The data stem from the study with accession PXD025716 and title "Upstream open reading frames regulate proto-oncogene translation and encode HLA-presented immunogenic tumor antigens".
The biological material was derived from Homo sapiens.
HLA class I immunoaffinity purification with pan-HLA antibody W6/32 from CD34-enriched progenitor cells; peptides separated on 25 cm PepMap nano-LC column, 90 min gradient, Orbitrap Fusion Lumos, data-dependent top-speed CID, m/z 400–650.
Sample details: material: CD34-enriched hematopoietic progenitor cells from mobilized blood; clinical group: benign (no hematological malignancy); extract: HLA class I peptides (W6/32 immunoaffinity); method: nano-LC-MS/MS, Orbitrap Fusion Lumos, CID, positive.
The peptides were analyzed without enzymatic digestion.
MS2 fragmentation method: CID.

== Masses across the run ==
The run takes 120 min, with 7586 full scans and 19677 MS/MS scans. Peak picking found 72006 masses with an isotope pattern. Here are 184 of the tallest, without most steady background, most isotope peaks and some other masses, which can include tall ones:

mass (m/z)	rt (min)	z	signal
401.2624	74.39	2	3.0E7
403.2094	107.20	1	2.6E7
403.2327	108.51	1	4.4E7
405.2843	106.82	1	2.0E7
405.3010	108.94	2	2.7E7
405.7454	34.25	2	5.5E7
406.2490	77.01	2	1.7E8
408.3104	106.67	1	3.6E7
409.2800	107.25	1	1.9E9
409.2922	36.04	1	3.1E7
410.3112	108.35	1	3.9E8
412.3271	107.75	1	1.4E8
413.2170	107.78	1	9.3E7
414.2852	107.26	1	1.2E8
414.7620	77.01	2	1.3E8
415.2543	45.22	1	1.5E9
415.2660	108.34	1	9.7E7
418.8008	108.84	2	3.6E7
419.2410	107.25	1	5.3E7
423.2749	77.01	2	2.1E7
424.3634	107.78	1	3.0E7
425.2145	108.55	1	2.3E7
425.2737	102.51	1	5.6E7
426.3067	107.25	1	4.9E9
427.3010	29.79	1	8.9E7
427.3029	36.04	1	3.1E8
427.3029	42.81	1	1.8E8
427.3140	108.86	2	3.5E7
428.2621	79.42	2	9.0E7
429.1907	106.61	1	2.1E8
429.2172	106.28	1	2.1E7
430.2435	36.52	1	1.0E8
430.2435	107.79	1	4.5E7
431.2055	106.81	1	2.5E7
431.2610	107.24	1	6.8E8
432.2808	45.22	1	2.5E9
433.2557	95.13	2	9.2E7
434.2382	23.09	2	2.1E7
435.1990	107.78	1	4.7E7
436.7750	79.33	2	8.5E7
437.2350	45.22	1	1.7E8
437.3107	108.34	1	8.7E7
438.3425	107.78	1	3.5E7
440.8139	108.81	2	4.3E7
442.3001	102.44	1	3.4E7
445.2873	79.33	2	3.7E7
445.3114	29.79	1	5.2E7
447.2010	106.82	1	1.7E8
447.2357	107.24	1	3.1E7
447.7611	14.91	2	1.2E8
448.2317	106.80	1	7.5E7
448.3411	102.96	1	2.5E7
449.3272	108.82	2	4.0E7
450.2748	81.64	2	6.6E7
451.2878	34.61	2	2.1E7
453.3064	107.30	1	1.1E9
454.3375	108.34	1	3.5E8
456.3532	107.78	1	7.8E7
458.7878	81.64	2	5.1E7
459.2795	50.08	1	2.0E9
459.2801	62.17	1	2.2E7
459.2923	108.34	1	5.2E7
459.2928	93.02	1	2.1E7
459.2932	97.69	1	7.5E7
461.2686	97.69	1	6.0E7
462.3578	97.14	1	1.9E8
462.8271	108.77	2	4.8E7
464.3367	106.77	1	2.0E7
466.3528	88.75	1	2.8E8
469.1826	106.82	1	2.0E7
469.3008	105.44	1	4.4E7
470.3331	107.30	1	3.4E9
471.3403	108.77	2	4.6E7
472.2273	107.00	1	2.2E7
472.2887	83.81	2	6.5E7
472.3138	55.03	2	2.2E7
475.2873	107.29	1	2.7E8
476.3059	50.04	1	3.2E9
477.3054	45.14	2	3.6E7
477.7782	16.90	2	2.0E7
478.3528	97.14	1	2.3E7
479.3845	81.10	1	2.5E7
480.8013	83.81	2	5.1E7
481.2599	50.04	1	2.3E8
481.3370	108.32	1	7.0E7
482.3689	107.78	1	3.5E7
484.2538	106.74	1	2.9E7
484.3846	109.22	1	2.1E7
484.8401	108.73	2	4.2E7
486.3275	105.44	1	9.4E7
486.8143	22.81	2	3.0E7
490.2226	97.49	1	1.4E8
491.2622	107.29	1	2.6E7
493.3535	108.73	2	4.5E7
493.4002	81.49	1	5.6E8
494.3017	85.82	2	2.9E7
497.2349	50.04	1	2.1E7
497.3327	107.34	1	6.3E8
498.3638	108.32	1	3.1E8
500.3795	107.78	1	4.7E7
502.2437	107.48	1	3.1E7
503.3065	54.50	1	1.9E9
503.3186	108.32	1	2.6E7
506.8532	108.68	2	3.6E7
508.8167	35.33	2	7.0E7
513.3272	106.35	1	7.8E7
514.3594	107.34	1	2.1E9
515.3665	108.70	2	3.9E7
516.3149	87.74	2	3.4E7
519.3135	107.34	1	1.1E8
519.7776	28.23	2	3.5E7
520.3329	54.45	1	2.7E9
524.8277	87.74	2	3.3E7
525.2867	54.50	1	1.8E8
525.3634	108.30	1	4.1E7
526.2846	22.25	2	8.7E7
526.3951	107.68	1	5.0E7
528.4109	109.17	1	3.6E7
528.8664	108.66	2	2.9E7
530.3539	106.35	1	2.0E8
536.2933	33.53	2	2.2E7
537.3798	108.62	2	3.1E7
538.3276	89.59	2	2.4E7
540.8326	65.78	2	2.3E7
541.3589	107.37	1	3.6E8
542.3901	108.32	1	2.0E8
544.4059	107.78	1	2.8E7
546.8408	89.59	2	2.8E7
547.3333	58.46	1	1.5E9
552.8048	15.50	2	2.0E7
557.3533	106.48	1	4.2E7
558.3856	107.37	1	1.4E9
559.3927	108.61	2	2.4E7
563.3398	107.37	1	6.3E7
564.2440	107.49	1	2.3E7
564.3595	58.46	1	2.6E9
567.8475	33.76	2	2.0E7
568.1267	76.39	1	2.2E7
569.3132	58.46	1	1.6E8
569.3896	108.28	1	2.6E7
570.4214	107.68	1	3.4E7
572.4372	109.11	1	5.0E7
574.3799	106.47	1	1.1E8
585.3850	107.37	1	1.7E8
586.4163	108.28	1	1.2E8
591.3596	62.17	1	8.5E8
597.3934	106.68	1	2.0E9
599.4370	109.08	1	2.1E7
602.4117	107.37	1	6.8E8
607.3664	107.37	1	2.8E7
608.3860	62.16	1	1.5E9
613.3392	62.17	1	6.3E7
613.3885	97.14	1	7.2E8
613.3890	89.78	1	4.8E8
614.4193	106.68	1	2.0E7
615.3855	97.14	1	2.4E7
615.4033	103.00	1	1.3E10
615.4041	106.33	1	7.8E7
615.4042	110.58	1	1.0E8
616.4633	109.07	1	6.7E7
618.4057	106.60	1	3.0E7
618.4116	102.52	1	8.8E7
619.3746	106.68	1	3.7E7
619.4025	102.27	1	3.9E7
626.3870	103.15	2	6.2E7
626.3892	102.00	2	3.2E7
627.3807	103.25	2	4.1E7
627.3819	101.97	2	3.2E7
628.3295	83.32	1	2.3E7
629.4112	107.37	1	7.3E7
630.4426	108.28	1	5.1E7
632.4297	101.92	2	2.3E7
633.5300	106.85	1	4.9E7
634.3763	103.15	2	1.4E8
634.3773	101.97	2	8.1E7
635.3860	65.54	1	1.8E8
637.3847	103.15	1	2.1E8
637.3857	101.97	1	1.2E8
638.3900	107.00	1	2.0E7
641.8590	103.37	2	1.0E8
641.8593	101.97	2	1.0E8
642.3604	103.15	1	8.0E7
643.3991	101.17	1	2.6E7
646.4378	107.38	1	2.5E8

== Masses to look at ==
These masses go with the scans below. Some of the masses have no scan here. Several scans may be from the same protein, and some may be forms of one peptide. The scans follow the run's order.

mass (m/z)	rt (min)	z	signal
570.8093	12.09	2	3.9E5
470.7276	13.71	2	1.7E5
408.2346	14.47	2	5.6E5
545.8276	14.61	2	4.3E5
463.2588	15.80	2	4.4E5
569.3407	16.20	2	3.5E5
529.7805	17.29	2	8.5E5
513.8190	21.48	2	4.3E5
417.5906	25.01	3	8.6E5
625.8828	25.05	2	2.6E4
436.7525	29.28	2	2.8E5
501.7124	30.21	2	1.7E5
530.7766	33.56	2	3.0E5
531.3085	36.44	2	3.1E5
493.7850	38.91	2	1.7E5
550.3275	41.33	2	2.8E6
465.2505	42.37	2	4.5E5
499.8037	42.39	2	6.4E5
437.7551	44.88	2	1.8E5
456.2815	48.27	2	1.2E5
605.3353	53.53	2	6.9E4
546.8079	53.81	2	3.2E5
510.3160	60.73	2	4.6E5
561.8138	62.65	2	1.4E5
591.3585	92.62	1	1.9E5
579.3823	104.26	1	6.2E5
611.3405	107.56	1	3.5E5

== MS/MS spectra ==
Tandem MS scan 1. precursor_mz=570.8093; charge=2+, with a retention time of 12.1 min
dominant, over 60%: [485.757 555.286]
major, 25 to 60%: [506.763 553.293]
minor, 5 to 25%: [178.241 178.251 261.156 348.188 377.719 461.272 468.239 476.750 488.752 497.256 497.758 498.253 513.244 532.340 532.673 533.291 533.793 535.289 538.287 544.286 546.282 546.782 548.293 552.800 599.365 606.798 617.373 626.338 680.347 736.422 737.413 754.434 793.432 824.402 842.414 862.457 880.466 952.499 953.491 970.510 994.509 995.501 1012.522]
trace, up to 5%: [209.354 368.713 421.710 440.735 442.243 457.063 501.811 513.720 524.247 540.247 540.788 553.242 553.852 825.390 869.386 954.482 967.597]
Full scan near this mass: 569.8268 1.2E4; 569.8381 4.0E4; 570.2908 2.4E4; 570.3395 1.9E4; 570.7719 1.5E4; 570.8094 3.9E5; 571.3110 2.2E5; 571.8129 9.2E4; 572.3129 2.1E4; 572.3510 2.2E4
Fragment assignments: y2 261.156, y3 348.188, y6-H2O²⁺ 368.713, y6²⁺ 377.719, b8²⁺ 440.735, y7²⁺ 442.243, y4 461.272, y8-H2O²⁺ 476.750, y8²⁺ 485.757, b9-H2O²⁺ 488.752, b9²⁺ 497.758, b5 524.247, y9²⁺ 535.289, y5-H2O 599.365, y5 617.373, b6 680.347, y6-H2O 736.422, y6 754.434, b7 793.432, b8-H2O 862.457, b8 880.466, y8-H2O 952.499, y8 970.510, b9 994.509
First choice: AVSEHRLSNK, very strong, 99%
Protein: Prostate tumor-overexpressed gene 1 protein (PTOV1, Q86YD1)

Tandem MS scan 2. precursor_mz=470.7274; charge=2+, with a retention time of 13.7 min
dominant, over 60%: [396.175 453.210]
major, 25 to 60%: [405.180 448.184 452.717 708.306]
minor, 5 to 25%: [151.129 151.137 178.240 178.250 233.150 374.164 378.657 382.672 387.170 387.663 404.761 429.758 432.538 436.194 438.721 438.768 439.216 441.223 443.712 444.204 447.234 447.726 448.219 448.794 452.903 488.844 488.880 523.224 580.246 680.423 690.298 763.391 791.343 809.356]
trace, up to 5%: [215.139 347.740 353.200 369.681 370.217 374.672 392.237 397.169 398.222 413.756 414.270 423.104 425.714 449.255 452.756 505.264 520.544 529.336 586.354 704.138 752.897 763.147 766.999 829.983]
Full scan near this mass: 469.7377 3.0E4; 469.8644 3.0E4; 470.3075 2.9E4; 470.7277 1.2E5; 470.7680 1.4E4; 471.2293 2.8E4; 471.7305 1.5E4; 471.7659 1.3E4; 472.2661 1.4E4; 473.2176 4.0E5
Fragment assignments: y2-H2O 215.139, y2 233.150, y7-H2O²⁺ 369.681, int SGQT 374.164, b8-H2O²⁺ 396.175, b8²⁺ 405.180, b4 436.194, y5 505.264, b5 523.224, b6 580.246, b7-H2O 690.298, b7 708.306, b8-H2O 791.343, b8 809.356
First choice: SPNHSGQTL, very strong, 98%
Protein: Transferrin receptor protein 2 (TFR2, Q9UP52)

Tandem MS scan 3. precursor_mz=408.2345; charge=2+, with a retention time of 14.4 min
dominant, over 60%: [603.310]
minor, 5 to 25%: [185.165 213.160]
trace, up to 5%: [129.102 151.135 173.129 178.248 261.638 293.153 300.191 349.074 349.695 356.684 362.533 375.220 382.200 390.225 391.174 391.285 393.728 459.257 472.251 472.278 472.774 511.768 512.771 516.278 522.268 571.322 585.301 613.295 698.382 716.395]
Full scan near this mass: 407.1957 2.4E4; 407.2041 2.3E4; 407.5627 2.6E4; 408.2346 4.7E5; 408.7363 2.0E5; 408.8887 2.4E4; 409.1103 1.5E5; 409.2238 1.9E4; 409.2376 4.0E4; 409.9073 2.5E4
Fragment assignments: y1-H2O 129.102, a2 185.165, b2 213.160, y7-H2O²⁺ 293.153, b3 300.191, y8-H2O²⁺ 349.695, y5 459.257, y6 516.278, y7-H2O 585.301, y7 603.310, y8-H2O 698.382, y8 716.395
First choice: VISGPGTGK, very strong, 98%
Protein: Hematopoietic SH2 domain-containing protein (HSH2D, Q96JZ2)

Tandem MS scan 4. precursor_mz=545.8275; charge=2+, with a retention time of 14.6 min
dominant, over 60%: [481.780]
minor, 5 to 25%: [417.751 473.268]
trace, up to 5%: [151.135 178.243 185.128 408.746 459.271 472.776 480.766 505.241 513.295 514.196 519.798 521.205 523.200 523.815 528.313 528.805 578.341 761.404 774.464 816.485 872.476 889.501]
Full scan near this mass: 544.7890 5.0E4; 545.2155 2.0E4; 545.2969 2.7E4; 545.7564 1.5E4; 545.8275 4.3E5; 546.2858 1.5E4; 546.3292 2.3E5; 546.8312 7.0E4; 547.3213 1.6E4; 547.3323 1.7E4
Fragment assignments: b2 185.128, b7²⁺ 408.746, b8²⁺ 472.776, y4 578.341, b7 816.485, y7-NH3 889.501
First choice: ALATRFRQK, strong, 90%
Protein: Tumor necrosis factor alpha-induced protein 8-like protein 2 (TNFAIP8L2, Q6P589)

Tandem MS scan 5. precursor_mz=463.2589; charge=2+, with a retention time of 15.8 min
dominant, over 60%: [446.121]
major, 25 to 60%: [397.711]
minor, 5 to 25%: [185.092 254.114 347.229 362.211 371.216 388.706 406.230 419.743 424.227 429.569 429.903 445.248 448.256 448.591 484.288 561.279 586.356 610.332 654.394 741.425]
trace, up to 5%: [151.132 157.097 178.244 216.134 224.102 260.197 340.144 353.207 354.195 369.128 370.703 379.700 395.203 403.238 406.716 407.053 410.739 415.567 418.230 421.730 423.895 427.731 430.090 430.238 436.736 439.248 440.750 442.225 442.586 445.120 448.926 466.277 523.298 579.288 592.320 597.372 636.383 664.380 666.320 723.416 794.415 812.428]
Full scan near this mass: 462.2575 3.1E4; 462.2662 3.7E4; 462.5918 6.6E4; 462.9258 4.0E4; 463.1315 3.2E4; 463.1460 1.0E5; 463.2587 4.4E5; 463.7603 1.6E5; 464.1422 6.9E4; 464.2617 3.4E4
Fragment assignments: a2 157.097, b2 185.092, int SK 216.134, b3-H2O 254.114, y2 260.197, y3 347.229, y7-H2O²⁺ 362.211, y7²⁺ 371.216, b8-H2O²⁺ 388.706, int SGLH 395.203, b8²⁺ 397.711, y8-H2O²⁺ 410.739, y8²⁺ 419.743, b5 442.225, y4-H2O 466.277, y4 484.288, b6-H2O 561.279, b6 579.288, y5 597.372, y6-H2O 636.383, y6 654.394, b7 666.320, y7-H2O 723.416, y7 741.425, b8 794.415
First choice: SPSGLHSKL, very strong, 99%
Protein: DNA-directed RNA polymerase III subunit RPC5 (POLR3E, Q9NVU0)

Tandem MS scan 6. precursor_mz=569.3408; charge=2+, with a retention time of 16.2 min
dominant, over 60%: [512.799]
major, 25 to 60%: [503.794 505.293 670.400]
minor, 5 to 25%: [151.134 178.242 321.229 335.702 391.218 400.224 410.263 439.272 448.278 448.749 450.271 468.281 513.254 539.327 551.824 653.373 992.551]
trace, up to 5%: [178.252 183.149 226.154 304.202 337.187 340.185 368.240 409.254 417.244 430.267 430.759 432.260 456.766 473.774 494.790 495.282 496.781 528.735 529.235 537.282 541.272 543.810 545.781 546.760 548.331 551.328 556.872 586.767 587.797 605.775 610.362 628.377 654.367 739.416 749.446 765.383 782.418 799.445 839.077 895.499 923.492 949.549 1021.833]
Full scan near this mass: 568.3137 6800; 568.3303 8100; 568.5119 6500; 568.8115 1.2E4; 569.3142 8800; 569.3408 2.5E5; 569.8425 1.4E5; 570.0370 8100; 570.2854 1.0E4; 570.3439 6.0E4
Fragment assignments: b2 226.154, b3-H2O 321.229, y5²⁺ 335.702, int PIE 340.185, y6-H2O²⁺ 391.218, y6²⁺ 400.224, int PRR 410.263, y3 417.244, b7-H2O²⁺ 430.267, b7-NH3²⁺ 430.759, b7²⁺ 439.272, b4-H2O 450.271, y7²⁺ 456.766, b4 468.281, b8-H2O²⁺ 494.790, b8-NH3²⁺ 495.282, y8-NH3²⁺ 496.781, b8²⁺ 503.794, y8²⁺ 505.293, y5-NH3 653.373, y5 670.400, int PIEPRR 749.446, y6-NH3 782.418, y6 799.445, y7-NH3 895.499, y8-NH3 992.551
First choice: KPIEPRREL, very strong, 99%
Protein: Hematopoietic SH2 domain-containing protein (HSH2D, Q96JZ2)

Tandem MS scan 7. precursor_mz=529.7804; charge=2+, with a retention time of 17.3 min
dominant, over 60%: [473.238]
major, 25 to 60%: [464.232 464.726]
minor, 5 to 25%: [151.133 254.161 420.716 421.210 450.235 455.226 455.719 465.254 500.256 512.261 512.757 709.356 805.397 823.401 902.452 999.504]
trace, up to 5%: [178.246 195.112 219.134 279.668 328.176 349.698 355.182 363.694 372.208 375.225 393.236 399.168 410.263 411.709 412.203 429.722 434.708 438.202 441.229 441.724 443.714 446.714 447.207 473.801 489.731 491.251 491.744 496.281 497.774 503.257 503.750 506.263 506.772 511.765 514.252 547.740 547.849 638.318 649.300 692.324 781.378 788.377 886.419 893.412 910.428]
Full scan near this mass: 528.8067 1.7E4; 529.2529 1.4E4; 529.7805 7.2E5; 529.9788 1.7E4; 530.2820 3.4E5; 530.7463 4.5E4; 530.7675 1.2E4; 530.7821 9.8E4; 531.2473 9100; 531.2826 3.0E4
Fragment assignments: y2 219.134, b2 254.161, b5²⁺ 328.176, b6-NH3²⁺ 355.182, b6²⁺ 363.694, b3-NH3 393.236, b3 410.263, b7-H2O²⁺ 411.709, b7-NH3²⁺ 412.203, b7²⁺ 420.716, b8-H2O²⁺ 455.226, b8-NH3²⁺ 455.719, b8²⁺ 464.232, b5-NH3 638.318, y6 649.300, b6-NH3 709.356, y7-NH3 788.377, y7 805.397, b7-NH3 823.401, y8 902.452, b8-NH3 910.428
First choice: RPRMNANSL, very strong, 99%
Protein: Cryptochrome-2 (CRY2, Q49AN0) (or a close relative)

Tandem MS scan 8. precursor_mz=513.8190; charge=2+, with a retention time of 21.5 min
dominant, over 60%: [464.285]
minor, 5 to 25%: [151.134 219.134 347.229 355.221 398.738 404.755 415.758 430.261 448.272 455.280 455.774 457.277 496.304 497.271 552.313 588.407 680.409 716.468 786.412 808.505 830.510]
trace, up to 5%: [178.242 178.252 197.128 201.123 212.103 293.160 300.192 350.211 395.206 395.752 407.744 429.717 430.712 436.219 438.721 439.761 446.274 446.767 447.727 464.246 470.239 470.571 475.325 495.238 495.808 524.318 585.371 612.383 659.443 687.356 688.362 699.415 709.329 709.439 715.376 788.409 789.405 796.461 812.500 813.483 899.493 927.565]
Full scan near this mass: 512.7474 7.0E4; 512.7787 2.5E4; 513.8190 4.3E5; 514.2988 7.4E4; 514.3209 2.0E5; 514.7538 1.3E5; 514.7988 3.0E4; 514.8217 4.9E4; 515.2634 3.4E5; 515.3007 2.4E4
Fragment assignments: b2 197.128, y2-H2O 201.123, int PN 212.103, y2 219.134, b3-H2O 293.160, y3 347.229, b8-H2O²⁺ 395.752, b8²⁺ 404.755, y8²⁺ 415.758, b9-NH3²⁺ 439.761, b9²⁺ 448.272, y9-H2O²⁺ 455.280, y9-NH3²⁺ 455.774, y9²⁺ 464.285, y4 475.325, a6 524.318, b6 552.313, y5 588.407, y6 659.443, b7 680.409, y7 716.468, b8 808.505, y8-H2O 812.500, y8-NH3 813.483, y8 830.510, y9 927.565
First choice: VPNGALKKSL, very strong, 99%
Protein: COMM domain-containing protein 7 (COMMD7, Q86VX2)

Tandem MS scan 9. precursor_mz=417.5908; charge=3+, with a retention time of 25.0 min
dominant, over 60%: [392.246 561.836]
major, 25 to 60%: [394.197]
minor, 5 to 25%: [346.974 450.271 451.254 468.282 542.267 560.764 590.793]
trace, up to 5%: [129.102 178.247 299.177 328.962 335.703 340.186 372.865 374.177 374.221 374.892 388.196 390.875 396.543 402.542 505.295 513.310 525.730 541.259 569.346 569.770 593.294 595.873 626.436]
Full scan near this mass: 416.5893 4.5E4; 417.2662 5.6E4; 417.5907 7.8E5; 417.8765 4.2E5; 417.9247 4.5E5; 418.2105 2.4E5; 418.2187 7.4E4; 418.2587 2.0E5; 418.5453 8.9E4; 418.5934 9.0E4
Against scan 6, the neutral mass is about 113.08 Da heavier. Shared peaks include that scan's b4. Shifted by that mass, divided by the ion's charge: that scan's y5²⁺ to 392.246 (y6²⁺ here), y7²⁺ to 513.310 (y8²⁺ here), y8²⁺ to 561.836 (y9²⁺ here).
Fragment assignments: int PIE 340.186, y9³⁺ 374.892, y6²⁺ 392.246, b4-H2O 450.271, b4-NH3 451.254, b4 468.282, y8²⁺ 513.310, y9²⁺ 561.836
First choice: KPIEPRRELL, strong, 90%
Protein: Hematopoietic SH2 domain-containing protein (HSH2D, Q96JZ2)

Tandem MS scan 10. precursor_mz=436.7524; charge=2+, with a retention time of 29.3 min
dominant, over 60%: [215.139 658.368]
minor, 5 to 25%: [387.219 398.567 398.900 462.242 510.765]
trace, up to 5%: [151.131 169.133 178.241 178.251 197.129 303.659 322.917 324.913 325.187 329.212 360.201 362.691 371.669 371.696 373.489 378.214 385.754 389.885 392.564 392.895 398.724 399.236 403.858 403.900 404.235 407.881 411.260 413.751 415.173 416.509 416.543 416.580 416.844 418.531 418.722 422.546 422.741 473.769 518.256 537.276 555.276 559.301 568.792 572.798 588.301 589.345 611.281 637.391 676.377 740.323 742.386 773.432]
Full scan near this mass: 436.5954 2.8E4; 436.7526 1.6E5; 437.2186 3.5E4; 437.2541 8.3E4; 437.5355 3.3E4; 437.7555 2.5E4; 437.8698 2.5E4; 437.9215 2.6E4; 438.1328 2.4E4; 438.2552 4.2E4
Fragment assignments: a2 169.133, b2 197.129, y2 215.139, b4 325.187, b8²⁺ 378.214, y8²⁺ 387.219, y4 411.260, b5 462.242, b6 559.301, b7 658.368, y7 676.377, y8 773.432
First choice: VPGAHPVPV, very strong, 99%
Protein: Protein PML (PML, P29590)

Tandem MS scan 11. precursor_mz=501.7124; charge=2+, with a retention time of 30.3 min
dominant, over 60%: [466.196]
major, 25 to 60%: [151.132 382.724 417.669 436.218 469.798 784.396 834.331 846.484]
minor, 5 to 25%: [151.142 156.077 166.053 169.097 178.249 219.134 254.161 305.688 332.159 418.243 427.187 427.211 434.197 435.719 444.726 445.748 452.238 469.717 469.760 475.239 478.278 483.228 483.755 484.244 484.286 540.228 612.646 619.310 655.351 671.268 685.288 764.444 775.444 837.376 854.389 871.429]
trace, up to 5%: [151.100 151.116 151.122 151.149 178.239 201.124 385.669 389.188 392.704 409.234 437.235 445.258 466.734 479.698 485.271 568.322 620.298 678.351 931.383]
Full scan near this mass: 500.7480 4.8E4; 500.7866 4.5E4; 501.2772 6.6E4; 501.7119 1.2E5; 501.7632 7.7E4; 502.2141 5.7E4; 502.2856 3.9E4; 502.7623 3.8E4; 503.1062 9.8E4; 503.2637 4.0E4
Fragment assignments: y1 166.053, b2 169.097, b3 332.159, y6-CH4SO²⁺ 385.669, y6²⁺ 417.669, y7-CH4SO²⁺ 434.197, y7²⁺ 466.196, p-CH4SO²⁺ 469.717, y4 540.228, y5 671.268, y6 834.331, b7 837.376, y7 931.383
First choice: APYMRSMM[+15.9949], strong, 90%; alternatively APYMRSM[+15.9949]M, very weak, 10%
Too few site-determining ions to place the modification firmly.
Protein: Ubiquilin-1 (UBQLN1, Q9UMX0) (or a close relative)

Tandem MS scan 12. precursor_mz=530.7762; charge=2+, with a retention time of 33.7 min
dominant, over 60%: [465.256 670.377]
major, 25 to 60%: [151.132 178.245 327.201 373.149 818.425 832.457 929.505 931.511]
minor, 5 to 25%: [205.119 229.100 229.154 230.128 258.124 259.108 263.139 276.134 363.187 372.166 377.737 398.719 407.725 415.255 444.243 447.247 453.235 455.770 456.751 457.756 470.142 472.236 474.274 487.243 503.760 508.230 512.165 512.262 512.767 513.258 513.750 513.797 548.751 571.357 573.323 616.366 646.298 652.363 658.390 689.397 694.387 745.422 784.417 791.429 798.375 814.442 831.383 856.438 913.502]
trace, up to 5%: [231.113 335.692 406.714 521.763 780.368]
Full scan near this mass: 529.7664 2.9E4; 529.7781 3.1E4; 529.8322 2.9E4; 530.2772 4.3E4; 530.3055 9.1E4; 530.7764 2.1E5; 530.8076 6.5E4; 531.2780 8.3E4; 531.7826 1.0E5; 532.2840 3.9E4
Fragment assignments: y2 205.119, b2 229.100, y8-H2O²⁺ 407.725, y4 415.255, y9²⁺ 465.256, b9²⁺ 472.236, y5 571.357, b6 646.298, y6 658.390, y7 745.422, y8-H2O 814.442, y8 832.457, b8 856.438, y9 929.505
First choice: MPSSSRPLSV, very strong, 99%
Protein: Dedicator of cytokinesis protein 1 (DOCK1, Q14185)
Likely co-fragmented peptide: KLSDILNEK (2+, m/z 530.30): b4 444.243, y5 616.366, y7 818.425, b8 913.502, y8 931.511

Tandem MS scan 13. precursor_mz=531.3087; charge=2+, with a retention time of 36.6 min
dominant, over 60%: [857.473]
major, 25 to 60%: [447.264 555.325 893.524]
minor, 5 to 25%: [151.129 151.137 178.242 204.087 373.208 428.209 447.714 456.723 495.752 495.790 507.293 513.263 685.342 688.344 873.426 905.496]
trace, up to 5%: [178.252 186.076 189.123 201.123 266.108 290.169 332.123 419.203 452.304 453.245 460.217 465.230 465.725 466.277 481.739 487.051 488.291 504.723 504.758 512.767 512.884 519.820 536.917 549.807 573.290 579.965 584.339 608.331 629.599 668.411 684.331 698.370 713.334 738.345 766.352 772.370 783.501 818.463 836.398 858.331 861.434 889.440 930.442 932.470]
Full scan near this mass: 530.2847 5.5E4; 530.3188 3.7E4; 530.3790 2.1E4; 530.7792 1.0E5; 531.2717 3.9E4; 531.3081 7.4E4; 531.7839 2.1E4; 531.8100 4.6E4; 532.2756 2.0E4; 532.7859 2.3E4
Fragment assignments: y8²⁺ 447.264, y9²⁺ 495.790, b5 507.293, y5 555.325, y6 668.411, y8 893.524
First choice: APPQIPSRPV, strong, 90%
Protein: Dynamin-2 (DNM2, P50570)

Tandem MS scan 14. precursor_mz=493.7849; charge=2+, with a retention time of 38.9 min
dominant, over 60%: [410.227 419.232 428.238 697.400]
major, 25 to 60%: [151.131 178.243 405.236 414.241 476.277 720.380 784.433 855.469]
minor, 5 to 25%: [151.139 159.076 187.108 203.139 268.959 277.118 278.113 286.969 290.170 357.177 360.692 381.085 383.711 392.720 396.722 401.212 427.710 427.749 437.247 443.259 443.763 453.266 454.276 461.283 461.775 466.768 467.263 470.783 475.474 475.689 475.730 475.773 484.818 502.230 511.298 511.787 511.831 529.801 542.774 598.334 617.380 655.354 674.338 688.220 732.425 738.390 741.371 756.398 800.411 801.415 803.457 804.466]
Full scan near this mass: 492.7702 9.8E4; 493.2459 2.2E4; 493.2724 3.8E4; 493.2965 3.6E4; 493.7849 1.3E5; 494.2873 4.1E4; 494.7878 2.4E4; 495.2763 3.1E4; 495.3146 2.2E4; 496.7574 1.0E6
Fragment assignments: int SA 159.076, int SV 187.108, y2 203.139, y3 290.170, b8-H2O²⁺ 383.711, b8²⁺ 392.720, b9-H2O²⁺ 419.232, b9²⁺ 428.238, int PRSI 454.276, y5 476.277, b5 511.298, b6 598.334, b7 697.400, b8 784.433, b9 855.469
First choice: GPRSISVSAL, very strong, 99%
Protein: Kinase suppressor of Ras 1 (KSR1, Q8IVT5)

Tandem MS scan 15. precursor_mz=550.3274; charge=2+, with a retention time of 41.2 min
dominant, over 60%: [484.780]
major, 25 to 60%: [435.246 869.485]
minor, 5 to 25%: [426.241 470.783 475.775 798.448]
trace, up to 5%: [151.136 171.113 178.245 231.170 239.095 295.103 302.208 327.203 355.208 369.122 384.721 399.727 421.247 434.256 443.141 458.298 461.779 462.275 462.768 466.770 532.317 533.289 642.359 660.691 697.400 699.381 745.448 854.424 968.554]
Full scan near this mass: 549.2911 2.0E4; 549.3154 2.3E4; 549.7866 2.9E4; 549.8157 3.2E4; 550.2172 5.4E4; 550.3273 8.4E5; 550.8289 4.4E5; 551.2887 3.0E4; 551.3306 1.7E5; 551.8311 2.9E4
Fragment assignments: a2 171.113, y2 231.170, y3 302.208, int VGVA 327.203, b3 355.208, b8²⁺ 399.727, b9-H2O²⁺ 426.241, b9²⁺ 435.246, y5 458.298, b10-H2O²⁺ 475.775, b10²⁺ 484.780, b6 642.359, b7 699.381, y8 745.448, b8 798.448, b9 869.485, b10 968.554
First choice: TPRSTVGVAVL, very strong, 99%
Protein: Kelch-like protein 5 (KLHL5, Q96PQ7)

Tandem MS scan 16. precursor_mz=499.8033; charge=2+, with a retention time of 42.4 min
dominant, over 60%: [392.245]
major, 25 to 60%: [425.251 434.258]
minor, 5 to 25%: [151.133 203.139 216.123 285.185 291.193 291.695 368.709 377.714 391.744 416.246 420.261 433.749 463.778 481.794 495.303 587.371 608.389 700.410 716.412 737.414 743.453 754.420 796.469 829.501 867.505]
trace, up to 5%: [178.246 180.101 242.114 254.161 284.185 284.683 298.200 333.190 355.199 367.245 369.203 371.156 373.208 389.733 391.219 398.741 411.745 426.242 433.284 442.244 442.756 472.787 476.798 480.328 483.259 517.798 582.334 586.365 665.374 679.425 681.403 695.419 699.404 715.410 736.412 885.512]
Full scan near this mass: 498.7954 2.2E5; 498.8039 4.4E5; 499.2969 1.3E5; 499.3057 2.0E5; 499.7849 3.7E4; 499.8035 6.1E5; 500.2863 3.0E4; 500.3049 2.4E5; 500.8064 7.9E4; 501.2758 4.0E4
Fragment assignments: y2 203.139, b3 367.245, y4-H2O 373.208, b7-H2O²⁺ 389.733, y4 391.219, b7²⁺ 398.741, b8-H2O²⁺ 425.251, b8²⁺ 434.258, b4 480.328, int PRIQ 495.303, int PRIQS 582.334, b5 608.389, b6 695.419, b7 796.469, b8 867.505, y8 885.512
First choice: LPRIQSTAL, very strong, 99%
Protein: Acetyl-CoA carboxylase 1 (ACACA, Q13085)

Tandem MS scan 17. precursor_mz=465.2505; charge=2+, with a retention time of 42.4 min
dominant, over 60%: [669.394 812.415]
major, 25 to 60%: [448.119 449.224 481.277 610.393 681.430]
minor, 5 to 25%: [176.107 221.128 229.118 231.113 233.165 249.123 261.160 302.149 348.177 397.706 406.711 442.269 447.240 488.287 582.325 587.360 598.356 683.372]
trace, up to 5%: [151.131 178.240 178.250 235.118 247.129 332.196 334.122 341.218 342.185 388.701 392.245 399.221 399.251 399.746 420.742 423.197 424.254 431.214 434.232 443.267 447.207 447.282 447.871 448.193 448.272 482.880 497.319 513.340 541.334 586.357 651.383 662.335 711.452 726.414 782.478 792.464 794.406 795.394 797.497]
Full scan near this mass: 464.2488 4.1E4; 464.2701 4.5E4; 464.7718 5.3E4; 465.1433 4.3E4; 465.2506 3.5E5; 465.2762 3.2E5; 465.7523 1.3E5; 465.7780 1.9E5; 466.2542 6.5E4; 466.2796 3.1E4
Fragment assignments: y2-H2O 229.118, y2 247.129, y3 348.177, y4-H2O 431.214, y4 449.224, b5 481.277, b6 582.325, y6 662.335, b7 683.372, b8-H2O 794.406, b8-NH3 795.394, b8 812.415
First choice: APVNVTTEV, very strong, 99%
Protein: Elongation factor 1-alpha 1 (EEF1A1, P68104) (or a close relative)

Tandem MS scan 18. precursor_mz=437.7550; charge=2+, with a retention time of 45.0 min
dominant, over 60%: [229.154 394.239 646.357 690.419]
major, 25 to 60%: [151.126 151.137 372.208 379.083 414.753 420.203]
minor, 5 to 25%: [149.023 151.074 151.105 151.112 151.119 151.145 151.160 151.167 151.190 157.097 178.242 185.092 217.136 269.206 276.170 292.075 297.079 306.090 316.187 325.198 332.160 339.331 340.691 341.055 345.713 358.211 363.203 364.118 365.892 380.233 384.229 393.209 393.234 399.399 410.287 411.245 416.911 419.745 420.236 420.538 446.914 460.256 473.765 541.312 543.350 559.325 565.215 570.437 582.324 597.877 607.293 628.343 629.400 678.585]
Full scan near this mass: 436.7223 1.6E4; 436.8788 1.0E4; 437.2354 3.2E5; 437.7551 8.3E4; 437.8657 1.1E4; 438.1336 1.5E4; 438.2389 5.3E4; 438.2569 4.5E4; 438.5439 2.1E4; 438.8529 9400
Fragment assignments: a2 157.097, b2 185.092, y2 229.154, int FK 276.170, y3 316.187, b3 332.160, y6²⁺ 345.713, b7-H2O²⁺ 363.203, b7²⁺ 372.208, y7²⁺ 394.239, b4 460.256, b5-H2O 541.312, y5 543.350, b5 559.325, b6-H2O 628.343, b6 646.357, y6 690.419
First choice: SPFKVSPL, very strong, 99%
Protein: Caveolae-associated protein 2 (CAVIN2, O95810)

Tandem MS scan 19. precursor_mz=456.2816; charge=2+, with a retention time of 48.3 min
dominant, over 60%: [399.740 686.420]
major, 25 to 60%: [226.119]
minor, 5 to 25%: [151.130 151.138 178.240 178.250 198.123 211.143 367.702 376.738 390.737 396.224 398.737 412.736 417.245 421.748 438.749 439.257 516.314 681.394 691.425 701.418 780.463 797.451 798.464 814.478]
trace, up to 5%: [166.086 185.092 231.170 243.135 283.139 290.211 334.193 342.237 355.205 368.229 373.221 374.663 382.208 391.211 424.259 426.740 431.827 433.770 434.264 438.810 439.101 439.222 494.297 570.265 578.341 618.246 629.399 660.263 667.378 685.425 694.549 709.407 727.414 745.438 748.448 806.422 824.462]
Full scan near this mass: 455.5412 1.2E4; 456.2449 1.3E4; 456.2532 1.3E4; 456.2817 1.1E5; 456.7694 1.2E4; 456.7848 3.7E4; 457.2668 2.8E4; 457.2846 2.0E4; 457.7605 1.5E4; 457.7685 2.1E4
Fragment assignments: b2 211.143, y2 231.170, b4 424.259, b7 681.394, y7 701.418, b8 780.463, y8 798.464
First choice: LPVNGVTVL, strong, 90%
Protein: Serine/threonine-protein kinase LMTK3 (LMTK3, Q96Q04)

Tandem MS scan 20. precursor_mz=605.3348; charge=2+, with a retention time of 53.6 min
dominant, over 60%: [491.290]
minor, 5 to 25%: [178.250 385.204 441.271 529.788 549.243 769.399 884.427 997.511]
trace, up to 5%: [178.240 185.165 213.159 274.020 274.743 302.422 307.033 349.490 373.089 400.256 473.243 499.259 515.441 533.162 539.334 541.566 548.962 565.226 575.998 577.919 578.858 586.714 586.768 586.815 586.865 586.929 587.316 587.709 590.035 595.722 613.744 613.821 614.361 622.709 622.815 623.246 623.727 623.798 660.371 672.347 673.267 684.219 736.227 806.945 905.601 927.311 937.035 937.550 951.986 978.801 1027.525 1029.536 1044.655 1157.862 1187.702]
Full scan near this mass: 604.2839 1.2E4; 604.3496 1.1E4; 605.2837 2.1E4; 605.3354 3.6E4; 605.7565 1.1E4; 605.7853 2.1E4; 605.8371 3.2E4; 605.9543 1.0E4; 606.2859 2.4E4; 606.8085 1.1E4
Fragment assignments: a2 185.165, b2 213.159, y6²⁺ 385.204, b4 441.271, y8²⁺ 499.259, y5 672.347, y6 769.399, y7 884.427, y8 997.511
First choice: IVIDPPWQNK, strong, 90%
Protein: N(6)-adenine-specific methyltransferase METTL4 (METTL4, Q8N3J2)

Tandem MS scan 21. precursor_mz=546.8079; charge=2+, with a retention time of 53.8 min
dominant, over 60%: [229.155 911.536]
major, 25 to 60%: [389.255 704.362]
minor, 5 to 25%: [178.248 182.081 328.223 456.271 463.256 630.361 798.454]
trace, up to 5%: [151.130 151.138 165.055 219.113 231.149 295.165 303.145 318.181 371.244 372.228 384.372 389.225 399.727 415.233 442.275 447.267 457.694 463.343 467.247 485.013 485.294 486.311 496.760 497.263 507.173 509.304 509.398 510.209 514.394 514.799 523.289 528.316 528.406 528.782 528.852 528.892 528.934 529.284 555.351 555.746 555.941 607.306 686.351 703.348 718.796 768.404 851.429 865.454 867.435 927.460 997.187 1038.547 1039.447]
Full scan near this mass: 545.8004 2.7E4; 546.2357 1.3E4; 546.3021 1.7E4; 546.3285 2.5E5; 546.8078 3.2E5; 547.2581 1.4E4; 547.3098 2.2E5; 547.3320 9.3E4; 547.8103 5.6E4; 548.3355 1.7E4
Fragment assignments: y1 182.081, y2 295.165, b3-H2O 371.244, b3-NH3 372.228, b3 389.255, b8²⁺ 399.727, int LFPG 415.233, b9-H2O²⁺ 447.267, b9²⁺ 456.271, y4 463.256, b4 486.311, int PGSPAI 523.289, y6 607.306, b6 630.361, y7-H2O 686.351, y7 704.362, b8 798.454, y8 851.429, b9 911.536
First choice: KLFPGSPAIY, very strong, 99%
Protein: E3 SUMO-protein ligase RanBP2 (RANBP2, P49792) (or a close relative)

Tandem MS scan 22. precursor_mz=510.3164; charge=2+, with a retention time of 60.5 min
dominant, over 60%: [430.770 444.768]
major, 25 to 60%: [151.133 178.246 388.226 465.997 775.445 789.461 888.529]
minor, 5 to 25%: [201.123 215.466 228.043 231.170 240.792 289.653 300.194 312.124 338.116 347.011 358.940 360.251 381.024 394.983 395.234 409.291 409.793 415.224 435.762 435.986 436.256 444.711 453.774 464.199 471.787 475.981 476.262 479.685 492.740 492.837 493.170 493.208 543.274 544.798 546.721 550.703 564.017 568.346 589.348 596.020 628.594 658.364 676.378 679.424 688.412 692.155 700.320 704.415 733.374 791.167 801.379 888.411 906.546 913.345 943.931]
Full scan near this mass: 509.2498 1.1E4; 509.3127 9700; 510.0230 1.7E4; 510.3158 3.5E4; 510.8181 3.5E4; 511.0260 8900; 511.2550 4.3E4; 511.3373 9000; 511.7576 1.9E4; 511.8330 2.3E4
Fragment assignments: y2 231.170, int SLV 300.194, b7²⁺ 395.234, b8-H2O²⁺ 435.762, b8-NH3²⁺ 436.256, b8²⁺ 444.768, y8²⁺ 453.774, int PQLH 476.262, y5 568.346, b5 589.348, b6-H2O 658.364, b6 676.378, b7 789.461, b8 888.529, y8 906.546
First choice: LPQLHSLVL, very strong, 98%
Protein: Leucine-rich repeat-containing protein 47 (LRRC47, Q8N1G4)

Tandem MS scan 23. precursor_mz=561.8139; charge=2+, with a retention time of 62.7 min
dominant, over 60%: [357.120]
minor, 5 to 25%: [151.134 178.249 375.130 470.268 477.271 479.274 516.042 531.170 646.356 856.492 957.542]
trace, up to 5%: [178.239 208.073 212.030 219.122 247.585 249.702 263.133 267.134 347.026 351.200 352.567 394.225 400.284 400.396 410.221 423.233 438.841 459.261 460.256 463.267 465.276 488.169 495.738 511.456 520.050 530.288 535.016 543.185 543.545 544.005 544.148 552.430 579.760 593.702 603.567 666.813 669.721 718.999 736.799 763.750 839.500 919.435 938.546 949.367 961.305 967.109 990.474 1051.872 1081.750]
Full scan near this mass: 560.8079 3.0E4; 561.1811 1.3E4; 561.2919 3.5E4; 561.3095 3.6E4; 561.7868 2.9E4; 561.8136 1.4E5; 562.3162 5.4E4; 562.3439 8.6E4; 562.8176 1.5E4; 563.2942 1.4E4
Compared with scan 18, this peptide measures about 248.12 Da heavier. Recurring here: scan 18's b4 and b6. Moved by the same mass: scan 18's y2 to 477.271 (y4 here).
Fragment assignments: y2 267.134, y4-H2O 459.261, b4 460.256, b9-H2O²⁺ 470.268, y4 477.271, b9²⁺ 479.274, b6 646.356, b8 856.492, b9 957.542
First choice: SPFKVSPLTF, very strong, 99%
Protein: Caveolae-associated protein 2 (CAVIN2, O95810)

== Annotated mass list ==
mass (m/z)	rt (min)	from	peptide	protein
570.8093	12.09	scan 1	AVSEHRLSNK	PTOV1
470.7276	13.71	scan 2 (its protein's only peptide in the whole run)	SPNHSGQTL	TFR2 (rests on one peptide)
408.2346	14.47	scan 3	VISGPGTGK	HSH2D
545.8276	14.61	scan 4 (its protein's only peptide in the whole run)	ALATRFRQK	TNFAIP8L2 (rests on one peptide)
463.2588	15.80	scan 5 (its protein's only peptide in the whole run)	SPSGLHSKL	POLR3E (rests on one peptide)
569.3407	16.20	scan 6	KPIEPRREL	HSH2D
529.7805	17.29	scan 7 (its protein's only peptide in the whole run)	RPRMNANSL	CRY2 (or a close relative) (rests on one peptide)
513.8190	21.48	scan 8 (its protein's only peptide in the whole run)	VPNGALKKSL	COMMD7 (rests on one peptide)
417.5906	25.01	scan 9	KPIEPRRELL	HSH2D
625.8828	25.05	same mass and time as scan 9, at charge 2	KPIEPRRELL	HSH2D
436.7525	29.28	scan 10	VPGAHPVPV	PML
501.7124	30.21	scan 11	APYMRSMM[+15.9949] (site uncertain)	UBQLN1 (or a close relative)
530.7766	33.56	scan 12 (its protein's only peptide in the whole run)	MPSSSRPLSV	DOCK1 (rests on one peptide)
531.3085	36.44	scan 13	APPQIPSRPV	DNM2
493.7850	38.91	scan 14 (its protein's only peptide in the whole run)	GPRSISVSAL	KSR1 (rests on one peptide)
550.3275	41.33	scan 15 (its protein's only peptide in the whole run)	TPRSTVGVAVL	KLHL5 (rests on one peptide)
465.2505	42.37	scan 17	APVNVTTEV	EEF1A1 (or a close relative)
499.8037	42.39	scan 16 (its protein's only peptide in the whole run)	LPRIQSTAL	ACACA (rests on one peptide)
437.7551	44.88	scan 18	SPFKVSPL	CAVIN2
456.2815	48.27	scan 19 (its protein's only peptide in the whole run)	LPVNGVTVL	LMTK3 (rests on one peptide)
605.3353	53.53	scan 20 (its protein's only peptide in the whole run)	IVIDPPWQNK	METTL4 (rests on one peptide)
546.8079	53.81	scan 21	KLFPGSPAIY	RANBP2 (or a close relative)
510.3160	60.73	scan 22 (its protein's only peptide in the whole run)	LPQLHSLVL	LRRC47 (rests on one peptide)
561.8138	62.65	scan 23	SPFKVSPLTF	CAVIN2
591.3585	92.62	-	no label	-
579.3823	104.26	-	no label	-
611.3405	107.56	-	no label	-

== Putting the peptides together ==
- Scans 3, 6 and 9: 3 peptides of Hematopoietic SH2 domain-containing protein (HSH2D, Q96JZ2). These scans cover residues 112-121 and 241-249 of its 352 residues.
- Scans 18 and 23: 2 peptides of Caveolae-associated protein 2 (CAVIN2, O95810). These scans cover residues 288-297 of its 425 residues.